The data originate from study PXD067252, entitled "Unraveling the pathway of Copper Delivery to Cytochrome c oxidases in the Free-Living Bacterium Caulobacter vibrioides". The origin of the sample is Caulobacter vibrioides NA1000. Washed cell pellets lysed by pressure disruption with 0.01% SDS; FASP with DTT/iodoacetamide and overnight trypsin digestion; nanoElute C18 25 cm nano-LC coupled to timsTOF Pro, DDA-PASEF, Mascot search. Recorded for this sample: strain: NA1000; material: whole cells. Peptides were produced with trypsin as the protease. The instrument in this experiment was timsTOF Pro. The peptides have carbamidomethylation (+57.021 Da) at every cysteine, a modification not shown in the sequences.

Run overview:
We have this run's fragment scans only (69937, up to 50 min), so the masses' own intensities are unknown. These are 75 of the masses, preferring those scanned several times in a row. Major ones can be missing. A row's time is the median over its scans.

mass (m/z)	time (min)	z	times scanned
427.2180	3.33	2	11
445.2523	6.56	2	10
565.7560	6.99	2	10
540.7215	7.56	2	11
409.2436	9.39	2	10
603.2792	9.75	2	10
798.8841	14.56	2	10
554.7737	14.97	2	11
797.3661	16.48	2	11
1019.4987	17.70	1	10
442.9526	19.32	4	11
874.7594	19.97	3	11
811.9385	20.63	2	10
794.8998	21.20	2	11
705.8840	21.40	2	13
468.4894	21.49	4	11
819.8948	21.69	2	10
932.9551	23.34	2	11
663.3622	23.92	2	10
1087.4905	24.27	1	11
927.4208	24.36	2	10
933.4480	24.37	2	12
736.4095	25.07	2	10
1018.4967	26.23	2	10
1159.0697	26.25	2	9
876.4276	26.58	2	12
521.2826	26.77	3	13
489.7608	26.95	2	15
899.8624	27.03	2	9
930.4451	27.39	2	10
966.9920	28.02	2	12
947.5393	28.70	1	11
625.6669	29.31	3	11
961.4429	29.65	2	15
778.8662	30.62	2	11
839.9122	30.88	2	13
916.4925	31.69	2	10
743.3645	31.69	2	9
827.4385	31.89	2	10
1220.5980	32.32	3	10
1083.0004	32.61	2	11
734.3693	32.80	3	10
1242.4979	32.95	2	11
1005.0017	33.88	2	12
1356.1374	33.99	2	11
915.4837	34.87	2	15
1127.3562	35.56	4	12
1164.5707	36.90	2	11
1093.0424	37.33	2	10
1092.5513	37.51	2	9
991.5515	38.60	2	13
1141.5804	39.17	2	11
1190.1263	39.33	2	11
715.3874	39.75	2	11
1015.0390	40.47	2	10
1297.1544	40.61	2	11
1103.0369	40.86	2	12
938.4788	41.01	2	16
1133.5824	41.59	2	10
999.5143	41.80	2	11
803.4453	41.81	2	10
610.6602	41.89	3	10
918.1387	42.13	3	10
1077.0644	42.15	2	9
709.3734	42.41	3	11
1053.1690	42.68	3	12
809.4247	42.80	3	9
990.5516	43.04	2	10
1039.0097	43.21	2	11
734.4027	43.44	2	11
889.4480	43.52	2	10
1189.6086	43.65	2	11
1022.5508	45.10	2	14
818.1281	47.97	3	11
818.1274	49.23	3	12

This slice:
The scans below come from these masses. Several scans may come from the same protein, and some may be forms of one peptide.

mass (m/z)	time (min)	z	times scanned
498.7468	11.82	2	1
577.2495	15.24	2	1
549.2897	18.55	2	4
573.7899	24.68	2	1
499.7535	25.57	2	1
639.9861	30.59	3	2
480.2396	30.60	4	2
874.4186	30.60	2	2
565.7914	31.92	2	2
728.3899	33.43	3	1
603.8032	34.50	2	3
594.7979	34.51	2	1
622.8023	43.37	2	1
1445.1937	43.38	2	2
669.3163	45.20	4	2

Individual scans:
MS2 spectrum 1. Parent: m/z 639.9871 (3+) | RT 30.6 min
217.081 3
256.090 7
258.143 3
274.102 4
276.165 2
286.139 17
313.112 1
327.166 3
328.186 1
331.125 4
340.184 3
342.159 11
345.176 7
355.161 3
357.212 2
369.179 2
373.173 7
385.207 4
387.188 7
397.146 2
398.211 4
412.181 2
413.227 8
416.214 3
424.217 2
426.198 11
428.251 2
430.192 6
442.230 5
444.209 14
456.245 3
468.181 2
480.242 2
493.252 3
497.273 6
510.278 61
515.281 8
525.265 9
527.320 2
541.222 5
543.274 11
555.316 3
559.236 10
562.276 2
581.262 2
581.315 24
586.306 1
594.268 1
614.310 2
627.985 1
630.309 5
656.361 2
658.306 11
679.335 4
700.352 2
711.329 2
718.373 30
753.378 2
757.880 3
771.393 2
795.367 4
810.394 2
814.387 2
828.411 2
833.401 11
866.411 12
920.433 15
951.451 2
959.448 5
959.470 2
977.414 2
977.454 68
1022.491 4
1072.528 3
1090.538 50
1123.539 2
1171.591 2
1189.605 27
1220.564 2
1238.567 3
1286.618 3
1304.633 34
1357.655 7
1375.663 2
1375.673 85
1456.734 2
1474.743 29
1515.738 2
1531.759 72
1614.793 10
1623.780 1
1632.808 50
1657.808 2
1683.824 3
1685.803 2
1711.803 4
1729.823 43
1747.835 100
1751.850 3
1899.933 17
Top candidate: GIDTGVADVIGSDHAPHTR, probability 99%
From: Dihydroorotase (CCNA_00392, A0A0H3C5S1)
Assigned peaks:
276.17 y2
413.23 y3
510.28 y4
581.32 y5
718.37 y6
833.40 y7
920.43 y8
977.45 y9
1090.54 y10
1189.61 y11
1304.63 y12
1375.67 y13
1474.74 y14
1531.76 y15
1632.81 y16
1747.84 y17
286.14 b3
387.19 b4
444.21 b5
543.27 b6
614.31 b7
828.41 b9
493.25 y4-NH3
959.45 y9-H2O
1072.53 y10-H2O
1171.59 y11-H2O
586.31 y11-H2O++
1286.62 y12-H2O
1357.66 y13-H2O
679.34 y13-H2O++
1456.73 y14-H2O
1614.79 y16-H2O
1729.82 y17-H2O
369.18 b4-H2O
426.20 b5-H2O
525.27 b6-H2O
711.33 b8-H2O
810.39 b9-H2O
258.14 a3
416.21 a5
515.28 a6
959.47 prec++
217.08 DT internal
256.09 DTG-H2O internal
274.10 DTG internal
328.19 DVI internal
357.21 VIGS internal
373.17 DTGV internal
385.21 VADV internal
397.15 GSDH internal

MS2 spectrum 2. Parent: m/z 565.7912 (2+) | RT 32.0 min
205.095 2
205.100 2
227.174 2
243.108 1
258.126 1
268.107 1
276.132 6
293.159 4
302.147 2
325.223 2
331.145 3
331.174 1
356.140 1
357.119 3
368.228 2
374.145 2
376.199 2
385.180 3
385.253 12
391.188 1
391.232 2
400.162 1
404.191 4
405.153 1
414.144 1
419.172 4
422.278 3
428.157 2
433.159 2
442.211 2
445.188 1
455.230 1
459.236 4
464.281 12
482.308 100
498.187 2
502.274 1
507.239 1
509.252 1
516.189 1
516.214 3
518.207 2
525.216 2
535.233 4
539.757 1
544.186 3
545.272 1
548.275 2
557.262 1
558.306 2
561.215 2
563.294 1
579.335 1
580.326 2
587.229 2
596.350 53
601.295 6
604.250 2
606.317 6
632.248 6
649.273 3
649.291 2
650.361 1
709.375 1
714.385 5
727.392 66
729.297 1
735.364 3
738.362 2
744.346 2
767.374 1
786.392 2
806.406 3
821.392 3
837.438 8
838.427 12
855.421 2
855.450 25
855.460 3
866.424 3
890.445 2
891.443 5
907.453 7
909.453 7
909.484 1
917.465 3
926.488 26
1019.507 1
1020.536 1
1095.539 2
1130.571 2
Top candidate: GFAQMNPPIR, probability 99%
From: Dihydroorotase (CCNA_00392, A0A0H3C5S1)
Assigned peaks:
385.25 y3
482.31 y4
596.35 y5
727.39 y6
855.45 y7
926.49 y8
205.10 b2
276.13 b3
404.19 b4
535.23 b5
649.27 b6
368.23 y3-NH3
838.43 y7-NH3
909.45 y8-NH3
455.23 y8-NH3++
258.13 b3-H2O
518.21 b5-NH3
632.25 b6-NH3
729.30 b7-NH3
376.20 a4
507.24 a5
1130.57 prec
331.15 AQM internal
374.15 QMN internal
445.19 AQMN internal

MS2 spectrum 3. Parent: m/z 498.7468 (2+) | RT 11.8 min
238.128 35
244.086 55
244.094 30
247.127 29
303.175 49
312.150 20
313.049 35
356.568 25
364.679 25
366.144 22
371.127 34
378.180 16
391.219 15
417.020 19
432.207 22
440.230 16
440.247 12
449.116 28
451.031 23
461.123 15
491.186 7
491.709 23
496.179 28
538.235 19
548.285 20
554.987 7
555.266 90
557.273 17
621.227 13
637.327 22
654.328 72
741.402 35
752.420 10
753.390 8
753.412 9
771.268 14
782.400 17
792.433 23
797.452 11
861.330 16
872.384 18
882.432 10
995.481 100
Top candidate: GGEVVN[+0.9840]HAGR, probability 99%
From: Dihydroorotase (CCNA_00392, A0A0H3C5S1)
Assigned peaks:
303.18 y3
440.23 y4
555.27 y5
654.33 y6
753.39 y7
882.43 y8
244.09 b3
538.24 y5-NH3

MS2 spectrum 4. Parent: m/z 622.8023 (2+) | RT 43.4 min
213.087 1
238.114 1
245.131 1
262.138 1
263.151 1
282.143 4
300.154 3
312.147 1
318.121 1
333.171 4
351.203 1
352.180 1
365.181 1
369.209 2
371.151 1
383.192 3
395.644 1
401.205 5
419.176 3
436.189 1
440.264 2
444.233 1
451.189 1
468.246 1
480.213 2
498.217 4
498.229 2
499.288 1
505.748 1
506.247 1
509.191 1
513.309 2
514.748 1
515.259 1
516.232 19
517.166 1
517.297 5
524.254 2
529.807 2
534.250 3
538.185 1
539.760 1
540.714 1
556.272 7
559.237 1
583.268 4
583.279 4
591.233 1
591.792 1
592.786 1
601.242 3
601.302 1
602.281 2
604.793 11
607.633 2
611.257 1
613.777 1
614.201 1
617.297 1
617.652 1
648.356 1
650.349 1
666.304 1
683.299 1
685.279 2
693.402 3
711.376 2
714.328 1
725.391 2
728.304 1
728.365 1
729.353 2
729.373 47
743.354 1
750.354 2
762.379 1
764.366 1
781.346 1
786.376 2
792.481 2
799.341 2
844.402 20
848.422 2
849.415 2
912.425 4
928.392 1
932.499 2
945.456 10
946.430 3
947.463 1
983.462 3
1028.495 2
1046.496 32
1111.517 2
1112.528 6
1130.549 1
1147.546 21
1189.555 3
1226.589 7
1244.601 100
Top candidate: PTTTDPDALADK, probability 99%
From: Dihydroorotase (CCNA_00392, A0A0H3C5S1)
Assigned peaks:
262.14 y2
333.17 y3
517.30 y5
729.37 y7
844.40 y8
945.46 y9
1046.50 y10
1147.55 y11
300.15 b3
401.21 b4
516.23 b5
728.30 b7
799.34 b8
912.43 b9
983.46 b10
499.29 y5-H2O
711.38 y7-H2O
1028.50 y10-H2O
514.75 y10-H2O++
282.14 b3-H2O
383.19 b4-H2O
498.22 b5-H2O
781.35 b8-H2O
1244.60 prec
213.09 DP internal
419.18 TTTD internal
468.25 PDALA internal
583.27 PDALAD internal

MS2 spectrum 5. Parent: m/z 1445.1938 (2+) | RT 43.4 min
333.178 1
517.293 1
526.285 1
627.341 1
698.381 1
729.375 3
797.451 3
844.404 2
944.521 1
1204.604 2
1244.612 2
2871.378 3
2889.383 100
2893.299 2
Against scan 4, this peptide measures about 1644.78 Da heavier. Recurring here: scan 4's y3, y5, y7 and y8.
Top candidate: GAALGGVTAVFEMPNTEPTTTDPDALADK, probability 90%
From: Dihydroorotase (CCNA_00392, A0A0H3C5S1)
Assigned peaks:
333.18 y3
517.29 y5
729.38 y7
844.40 y8
1244.61 y12
627.34 b8
698.38 b9
797.45 b10
944.52 b11
1204.60 b13
2889.38 prec

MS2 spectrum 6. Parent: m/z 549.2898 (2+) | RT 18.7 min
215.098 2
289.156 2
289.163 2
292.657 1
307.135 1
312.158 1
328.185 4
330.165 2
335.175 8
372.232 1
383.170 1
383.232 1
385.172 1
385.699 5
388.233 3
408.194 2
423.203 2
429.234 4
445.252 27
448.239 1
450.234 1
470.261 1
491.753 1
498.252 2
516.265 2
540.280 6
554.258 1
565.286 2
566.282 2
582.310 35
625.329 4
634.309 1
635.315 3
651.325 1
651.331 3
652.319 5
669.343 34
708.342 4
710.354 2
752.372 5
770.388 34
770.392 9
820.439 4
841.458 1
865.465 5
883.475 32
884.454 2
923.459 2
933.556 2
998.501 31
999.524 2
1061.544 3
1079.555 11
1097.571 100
Top candidate: VDLTSHGVNR, probability 99%
From: Dihydroorotase (CCNA_00392, A0A0H3C5S1)
Assigned peaks:
289.16 y2
388.23 y3
445.25 y4
582.31 y5
669.34 y6
335.18 y6++
770.39 y7
385.70 y7++
883.48 y8
998.50 y9
328.19 b3
429.23 b4
516.27 b5
923.46 b9
565.29 y5-NH3
651.33 y6-H2O
652.32 y6-NH3
752.37 y7-H2O
865.47 y8-H2O
498.25 b5-H2O
635.32 b6-H2O
540.28 prec-H2O++
1097.57 prec
312.16 DLT-H2O internal
330.17 DLT internal
383.17 TSHG internal

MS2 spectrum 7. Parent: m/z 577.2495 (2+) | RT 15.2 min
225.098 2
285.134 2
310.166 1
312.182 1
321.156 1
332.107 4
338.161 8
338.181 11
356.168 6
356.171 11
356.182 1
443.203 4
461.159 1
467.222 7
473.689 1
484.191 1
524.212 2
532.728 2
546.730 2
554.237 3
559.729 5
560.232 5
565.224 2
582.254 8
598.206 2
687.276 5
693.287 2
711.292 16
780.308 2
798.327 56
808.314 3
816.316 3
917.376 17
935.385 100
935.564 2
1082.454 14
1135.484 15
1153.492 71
Top candidate: AFHSEDEYR, probability 99%
From: Dihydroorotase (CCNA_00392, A0A0H3C5S1)
Assigned peaks:
338.18 y2
467.22 y3
582.25 y4
711.29 y5
798.33 y6
935.39 y7
1082.45 y8
356.17 b3
443.20 b4
687.28 b6
816.32 b7
321.16 y2-NH3
565.22 y4-NH3
693.29 y5-H2O
780.31 y6-H2O
917.38 y7-H2O
532.73 y8-H2O++
338.16 b3-H2O
554.24 b5-H2O
1153.49 prec
225.10 HS internal
285.13 FH internal
332.11 SED internal

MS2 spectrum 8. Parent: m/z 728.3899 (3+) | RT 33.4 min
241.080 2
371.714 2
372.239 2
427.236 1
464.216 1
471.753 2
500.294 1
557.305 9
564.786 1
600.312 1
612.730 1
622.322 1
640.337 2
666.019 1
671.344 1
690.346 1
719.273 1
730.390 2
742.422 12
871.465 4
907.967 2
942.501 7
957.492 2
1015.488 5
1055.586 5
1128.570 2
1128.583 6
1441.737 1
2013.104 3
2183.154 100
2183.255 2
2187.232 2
Top candidate: GIVVMRDDEIIAEGKGEPVR, probability 90%
From: Dihydroorotase (CCNA_00392, A0A0H3C5S1)
Assigned peaks:
557.31 y5
742.42 y7
371.71 y7++
871.47 y8
942.50 y9
471.75 y9++
1055.59 y10
957.49 y17++
500.29 b5
1015.49 b9
1128.57 b10
564.79 b10++
1441.74 b13
2183.15 prec

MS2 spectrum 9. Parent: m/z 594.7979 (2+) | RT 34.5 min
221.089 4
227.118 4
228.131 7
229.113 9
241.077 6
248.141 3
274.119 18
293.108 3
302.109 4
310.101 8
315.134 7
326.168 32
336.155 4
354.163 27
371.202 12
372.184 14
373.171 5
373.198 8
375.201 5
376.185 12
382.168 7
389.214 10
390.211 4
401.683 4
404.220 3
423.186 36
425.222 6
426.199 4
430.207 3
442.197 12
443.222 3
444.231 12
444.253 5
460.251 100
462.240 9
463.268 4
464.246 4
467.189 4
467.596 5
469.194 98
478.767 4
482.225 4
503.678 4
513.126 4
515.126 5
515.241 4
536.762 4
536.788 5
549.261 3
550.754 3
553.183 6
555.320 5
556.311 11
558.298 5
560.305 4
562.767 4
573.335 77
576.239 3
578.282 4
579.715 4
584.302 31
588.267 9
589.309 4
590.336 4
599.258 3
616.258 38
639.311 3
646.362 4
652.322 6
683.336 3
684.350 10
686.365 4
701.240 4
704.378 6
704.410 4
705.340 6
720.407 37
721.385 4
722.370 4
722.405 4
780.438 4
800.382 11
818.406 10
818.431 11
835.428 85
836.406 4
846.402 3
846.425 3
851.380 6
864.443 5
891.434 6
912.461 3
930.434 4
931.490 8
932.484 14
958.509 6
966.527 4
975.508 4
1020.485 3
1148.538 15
Top candidate: [-18.0106]-EEIDFLAQNK, probability 75%
From: Dihydroorotase (CCNA_00392, A0A0H3C5S1), if the peptide is right
Assigned peaks:
389.21 y3
460.25 y4
573.34 y5
720.41 y6
835.43 y7
241.08 b2
354.16 b3
469.19 b4
616.26 b5
800.38 b7
371.20 y3-H2O
372.18 y3-NH3
443.22 y4-NH3
556.31 y5-NH3
818.41 y7-NH3
931.49 y8-NH3
336.16 b3-H2O
326.17 a3
588.27 a5
376.19 IDF internal

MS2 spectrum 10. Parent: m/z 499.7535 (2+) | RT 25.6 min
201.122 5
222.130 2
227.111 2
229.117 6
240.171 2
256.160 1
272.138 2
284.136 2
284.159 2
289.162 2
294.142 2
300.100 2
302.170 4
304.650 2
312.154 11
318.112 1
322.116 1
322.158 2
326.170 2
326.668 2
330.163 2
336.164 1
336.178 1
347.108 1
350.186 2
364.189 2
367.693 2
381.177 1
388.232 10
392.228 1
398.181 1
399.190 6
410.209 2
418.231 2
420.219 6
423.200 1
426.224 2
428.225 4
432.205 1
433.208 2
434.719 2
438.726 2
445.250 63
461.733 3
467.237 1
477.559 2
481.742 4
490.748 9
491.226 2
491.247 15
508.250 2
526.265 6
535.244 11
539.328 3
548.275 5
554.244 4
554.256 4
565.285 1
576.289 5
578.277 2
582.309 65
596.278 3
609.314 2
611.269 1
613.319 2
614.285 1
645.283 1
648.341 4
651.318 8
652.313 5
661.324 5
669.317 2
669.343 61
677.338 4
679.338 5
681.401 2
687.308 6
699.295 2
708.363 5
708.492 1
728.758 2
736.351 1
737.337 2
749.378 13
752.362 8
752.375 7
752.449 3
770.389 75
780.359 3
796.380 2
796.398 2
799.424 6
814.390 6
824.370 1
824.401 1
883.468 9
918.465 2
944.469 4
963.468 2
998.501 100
Against scan 6, the neutral mass is about 99.07 Da lighter. The peaks in common include scan 6's y2, y3, y4, y5, y6, y7 and y8. Shifted by that mass: that scan's b3 to 229.12 (b2 here), b4 to 330.16 (b3 here), b9 to 824.40 (b8 here).
Top candidate: DLTSHGVNR, probability 99%
From: Dihydroorotase (CCNA_00392, A0A0H3C5S1)
Assigned peaks:
289.16 y2
388.23 y3
445.25 y4
582.31 y5
669.34 y6
770.39 y7
883.47 y8
229.12 b2
330.16 b3
554.26 b5
611.27 b6
824.40 b8
272.14 y2-NH3
428.23 y4-NH3
565.29 y5-NH3
652.31 y6-NH3
326.17 y6-H2O++
752.38 y7-H2O
312.15 b3-H2O
399.19 b4-H2O
201.12 a2
302.17 a3
526.27 a5
796.40 a8
490.75 prec-H2O++
491.25 prec-NH3++
998.50 prec

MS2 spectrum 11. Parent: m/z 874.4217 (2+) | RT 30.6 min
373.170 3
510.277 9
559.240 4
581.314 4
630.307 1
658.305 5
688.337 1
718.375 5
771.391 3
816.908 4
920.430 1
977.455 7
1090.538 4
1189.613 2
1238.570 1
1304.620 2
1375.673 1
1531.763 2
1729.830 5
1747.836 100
Compared with scan 1, this peptide measures about 170.11 Da lighter. Recurring here: scan 1's y6, y8, y9, y10, y11, y12, y13 and y15. Shifted by that mass: scan 1's b6 to 373.17 (b4 here), b9 to 658.31 (b7 here).
Top candidate: DTGVADVIGSDHAPHTR, probability 99%
From: Dihydroorotase (CCNA_00392, A0A0H3C5S1)
Assigned peaks:
510.28 y4
581.31 y5
718.38 y6
920.43 y8
977.46 y9
1090.54 y10
1189.61 y11
1304.62 y12
1375.67 y13
688.34 y13++
1531.76 y15
816.91 y16++
373.17 b4
559.24 b6
658.31 b7
771.39 b8
1238.57 b13
630.31 a7
1747.84 prec

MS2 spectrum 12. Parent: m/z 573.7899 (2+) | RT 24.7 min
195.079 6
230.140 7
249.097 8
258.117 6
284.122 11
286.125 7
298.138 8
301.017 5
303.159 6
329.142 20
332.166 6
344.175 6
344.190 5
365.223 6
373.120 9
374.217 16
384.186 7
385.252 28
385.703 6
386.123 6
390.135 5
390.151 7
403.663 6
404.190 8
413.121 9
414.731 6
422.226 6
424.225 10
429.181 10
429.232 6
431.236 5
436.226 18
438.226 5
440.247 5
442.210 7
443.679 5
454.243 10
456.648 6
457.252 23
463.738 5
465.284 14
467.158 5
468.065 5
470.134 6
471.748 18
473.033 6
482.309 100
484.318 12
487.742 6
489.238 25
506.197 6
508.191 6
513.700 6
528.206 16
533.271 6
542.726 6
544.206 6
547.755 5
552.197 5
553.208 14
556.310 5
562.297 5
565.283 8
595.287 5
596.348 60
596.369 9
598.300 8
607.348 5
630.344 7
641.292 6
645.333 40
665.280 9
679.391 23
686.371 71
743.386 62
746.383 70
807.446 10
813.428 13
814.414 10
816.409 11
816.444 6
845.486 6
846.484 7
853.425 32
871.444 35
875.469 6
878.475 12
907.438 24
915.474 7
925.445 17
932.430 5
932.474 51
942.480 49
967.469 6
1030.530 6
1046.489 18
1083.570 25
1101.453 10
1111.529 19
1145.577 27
Relative to scan 2, this peptide measures about 16.00 Da heavier. Shared peaks include that scan's b4, y3, y4 and y5. Moved by the same mass: that scan's b6 to 665.28, y6 to 743.39, y7 to 871.44, y8 to 942.48.
Top candidate: GFAQM[+15.9949]NPPIR, probability 99%
From: Dihydroorotase (CCNA_00392, A0A0H3C5S1)
Assigned peaks:
385.25 y3
482.31 y4
596.35 y5
743.39 y6
871.44 y7
436.23 y7++
942.48 y8
471.75 y8++
404.19 b4
665.28 b6
465.28 y4-NH3
679.39 y6-CH4SO
807.45 y7-CH4SO
925.45 y8-NH3
565.28 prec-NH3++

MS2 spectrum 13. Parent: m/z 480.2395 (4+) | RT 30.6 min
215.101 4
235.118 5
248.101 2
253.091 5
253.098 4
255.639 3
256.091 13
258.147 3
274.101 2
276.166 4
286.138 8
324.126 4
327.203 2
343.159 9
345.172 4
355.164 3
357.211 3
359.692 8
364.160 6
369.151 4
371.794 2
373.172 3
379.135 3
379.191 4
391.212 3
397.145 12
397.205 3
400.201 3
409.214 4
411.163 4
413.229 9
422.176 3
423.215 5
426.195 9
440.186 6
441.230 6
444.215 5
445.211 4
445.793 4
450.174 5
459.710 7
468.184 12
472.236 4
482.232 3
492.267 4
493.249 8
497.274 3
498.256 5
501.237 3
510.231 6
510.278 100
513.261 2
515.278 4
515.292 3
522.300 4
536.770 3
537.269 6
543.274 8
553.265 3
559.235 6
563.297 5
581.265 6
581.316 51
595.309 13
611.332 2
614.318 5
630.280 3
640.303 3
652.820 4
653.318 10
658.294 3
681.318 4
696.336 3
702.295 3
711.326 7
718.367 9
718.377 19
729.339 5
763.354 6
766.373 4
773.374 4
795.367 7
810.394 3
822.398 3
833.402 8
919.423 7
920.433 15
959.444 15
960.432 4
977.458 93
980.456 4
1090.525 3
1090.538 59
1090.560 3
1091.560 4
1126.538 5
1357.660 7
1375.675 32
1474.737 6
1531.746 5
The same neutral mass as scan 1, in a different charge state and at about the same time. Shared peaks include that scan's y6, y7, y8, y9, y10, y13, y14 and y15.
Top candidate: GIDTGVADVIGSDHAPHTR, probability 99%
From: Dihydroorotase (CCNA_00392, A0A0H3C5S1)
Assigned peaks:
276.17 y2
413.23 y3
510.28 y4
255.64 y4++
581.32 y5
718.38 y6
359.69 y6++
833.40 y7
920.43 y8
977.46 y9
1090.54 y10
595.31 y11++
397.21 y11+++
652.82 y12++
1375.68 y13
1474.74 y14
1531.75 y15
766.37 y15++
286.14 b3
444.22 b5
543.27 b6
614.32 b7
729.34 b8
492.27 y4-H2O
493.25 y4-NH3
563.30 y5-H2O
959.44 y9-H2O
960.43 y9-NH3
536.77 y10-H2O++
537.27 y10-NH3++
1357.66 y13-H2O
426.20 b5-H2O
711.33 b8-H2O
810.39 b9-H2O
258.15 a3
215.10 DV internal
235.12 PH internal
253.09 DH internal
256.09 DTG-H2O internal
274.10 DTG internal
343.16 GVAD internal
357.21 VIGS internal
373.17 DTGV internal
397.15 GSDH internal
411.16 SDHA internal

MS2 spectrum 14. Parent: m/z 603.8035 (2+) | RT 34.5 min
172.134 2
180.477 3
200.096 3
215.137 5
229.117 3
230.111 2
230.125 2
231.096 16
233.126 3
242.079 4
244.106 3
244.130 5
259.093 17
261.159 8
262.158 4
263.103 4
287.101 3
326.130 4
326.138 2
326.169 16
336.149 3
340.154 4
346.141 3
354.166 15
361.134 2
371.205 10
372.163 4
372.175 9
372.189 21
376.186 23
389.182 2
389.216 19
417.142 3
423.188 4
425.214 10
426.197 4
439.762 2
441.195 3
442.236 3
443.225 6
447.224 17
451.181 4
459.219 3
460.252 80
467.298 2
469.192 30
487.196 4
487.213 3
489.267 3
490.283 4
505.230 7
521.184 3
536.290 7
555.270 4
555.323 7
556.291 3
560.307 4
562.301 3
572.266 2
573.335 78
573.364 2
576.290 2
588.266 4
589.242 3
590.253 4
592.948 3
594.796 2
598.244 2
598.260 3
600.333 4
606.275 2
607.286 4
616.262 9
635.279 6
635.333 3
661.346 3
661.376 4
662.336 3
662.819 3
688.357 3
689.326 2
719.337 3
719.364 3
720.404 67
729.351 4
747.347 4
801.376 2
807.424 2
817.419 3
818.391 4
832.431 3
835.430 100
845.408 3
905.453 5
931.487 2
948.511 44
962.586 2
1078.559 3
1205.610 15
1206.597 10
Top candidate: EEIDFLAQNK, probability 99%
From: Dihydroorotase (CCNA_00392, A0A0H3C5S1)
Assigned peaks:
261.16 y2
389.22 y3
460.25 y4
573.34 y5
720.40 y6
835.43 y7
948.51 y8
259.09 b2
372.18 b3
487.20 b4
747.35 b6
818.39 b7
244.13 y2-NH3
371.21 y3-H2O
372.19 y3-NH3
443.23 y4-NH3
817.42 y7-H2O
931.49 y8-NH3
354.17 b3-H2O
469.19 b4-H2O
616.26 b5-H2O
729.35 b6-H2O
231.10 a2
719.36 a6
594.80 prec-H2O++
1206.60 prec
229.12 ID internal
263.10 DF internal
376.19 IDF internal
447.22 DFLA internal
489.27 IDFL internal
505.23 EIDF internal

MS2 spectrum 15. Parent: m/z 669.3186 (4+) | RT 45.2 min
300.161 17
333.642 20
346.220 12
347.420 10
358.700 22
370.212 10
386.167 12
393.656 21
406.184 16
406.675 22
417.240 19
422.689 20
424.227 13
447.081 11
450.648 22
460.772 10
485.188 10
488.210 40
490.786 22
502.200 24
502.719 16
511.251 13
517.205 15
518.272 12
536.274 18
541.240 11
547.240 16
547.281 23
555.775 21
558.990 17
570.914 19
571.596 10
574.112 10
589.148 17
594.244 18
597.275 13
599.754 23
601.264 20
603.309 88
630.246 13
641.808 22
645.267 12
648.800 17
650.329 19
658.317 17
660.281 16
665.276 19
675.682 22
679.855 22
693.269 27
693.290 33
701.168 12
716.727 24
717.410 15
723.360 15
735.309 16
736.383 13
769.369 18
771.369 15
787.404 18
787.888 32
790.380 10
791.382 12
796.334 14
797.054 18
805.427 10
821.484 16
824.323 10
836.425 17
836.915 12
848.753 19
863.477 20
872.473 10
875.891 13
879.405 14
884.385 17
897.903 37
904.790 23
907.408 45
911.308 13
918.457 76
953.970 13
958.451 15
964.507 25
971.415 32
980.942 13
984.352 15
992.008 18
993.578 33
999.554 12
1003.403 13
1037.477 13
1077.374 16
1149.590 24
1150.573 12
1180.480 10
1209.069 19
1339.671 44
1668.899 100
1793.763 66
Top candidate: MHTDHAFYVGGTHANATFLGELER, probability 90%
From: Dihydroorotase (CCNA_00392, A0A0H3C5S1)
Assigned peaks:
417.24 y3
603.31 y5
358.70 y6++
863.48 y7
964.51 y8
518.27 y9++
1149.59 y10
836.43 y16++
485.19 b4
693.27 b6
1003.40 b8
502.20 b8++
406.18 b11+++
547.24 b15+++
570.91 b16+++
1339.67 y12-H2O
599.75 b11-H2O++
1793.76 b17-H2O
897.90 b17-NH3++
971.42 b18-NH3++

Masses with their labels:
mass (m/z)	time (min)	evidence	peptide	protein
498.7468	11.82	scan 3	GGEVVN[+0.9840]HAGR	Dihydroorotase (A0A0H3C5S1)
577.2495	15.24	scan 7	AFHSEDEYR	Dihydroorotase (A0A0H3C5S1)
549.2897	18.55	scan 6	VDLTSHGVNR	Dihydroorotase (A0A0H3C5S1)
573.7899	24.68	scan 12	GFAQM[+15.9949]NPPIR	Dihydroorotase (A0A0H3C5S1)
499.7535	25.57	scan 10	DLTSHGVNR	Dihydroorotase (A0A0H3C5S1)
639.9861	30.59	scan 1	GIDTGVADVIGSDHAPHTR	Dihydroorotase (A0A0H3C5S1)
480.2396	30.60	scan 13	GIDTGVADVIGSDHAPHTR	Dihydroorotase (A0A0H3C5S1)
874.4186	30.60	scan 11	DTGVADVIGSDHAPHTR	Dihydroorotase (A0A0H3C5S1)
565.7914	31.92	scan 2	GFAQMNPPIR	Dihydroorotase (A0A0H3C5S1)
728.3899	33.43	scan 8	GIVVMRDDEIIAEGKGEPVR	Dihydroorotase (A0A0H3C5S1)
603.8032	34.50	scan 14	EEIDFLAQNK	Dihydroorotase (A0A0H3C5S1)
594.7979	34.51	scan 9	[-18.0106]-EEIDFLAQNK (uncertain)	Dihydroorotase (A0A0H3C5S1), if the peptide is right
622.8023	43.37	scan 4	PTTTDPDALADK	Dihydroorotase (A0A0H3C5S1)
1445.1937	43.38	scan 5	GAALGGVTAVFEMPNTEPTTTDPDALADK	Dihydroorotase (A0A0H3C5S1)
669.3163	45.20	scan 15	MHTDHAFYVGGTHANATFLGELER	Dihydroorotase (A0A0H3C5S1)

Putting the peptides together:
- Scans 1, 2, 3, 4, 5, 6, 7, 8, 10, 11, 12, 13, 14 and 15: 12 peptides of Dihydroorotase (CCNA_00392, A0A0H3C5S1). These scans cover residues 11-20, 82-110, 118-141, 179-187, 239-248, 273-282, 293-311, 350-359 and 418-437 of its 444 residues. Scan 9 may belong here too.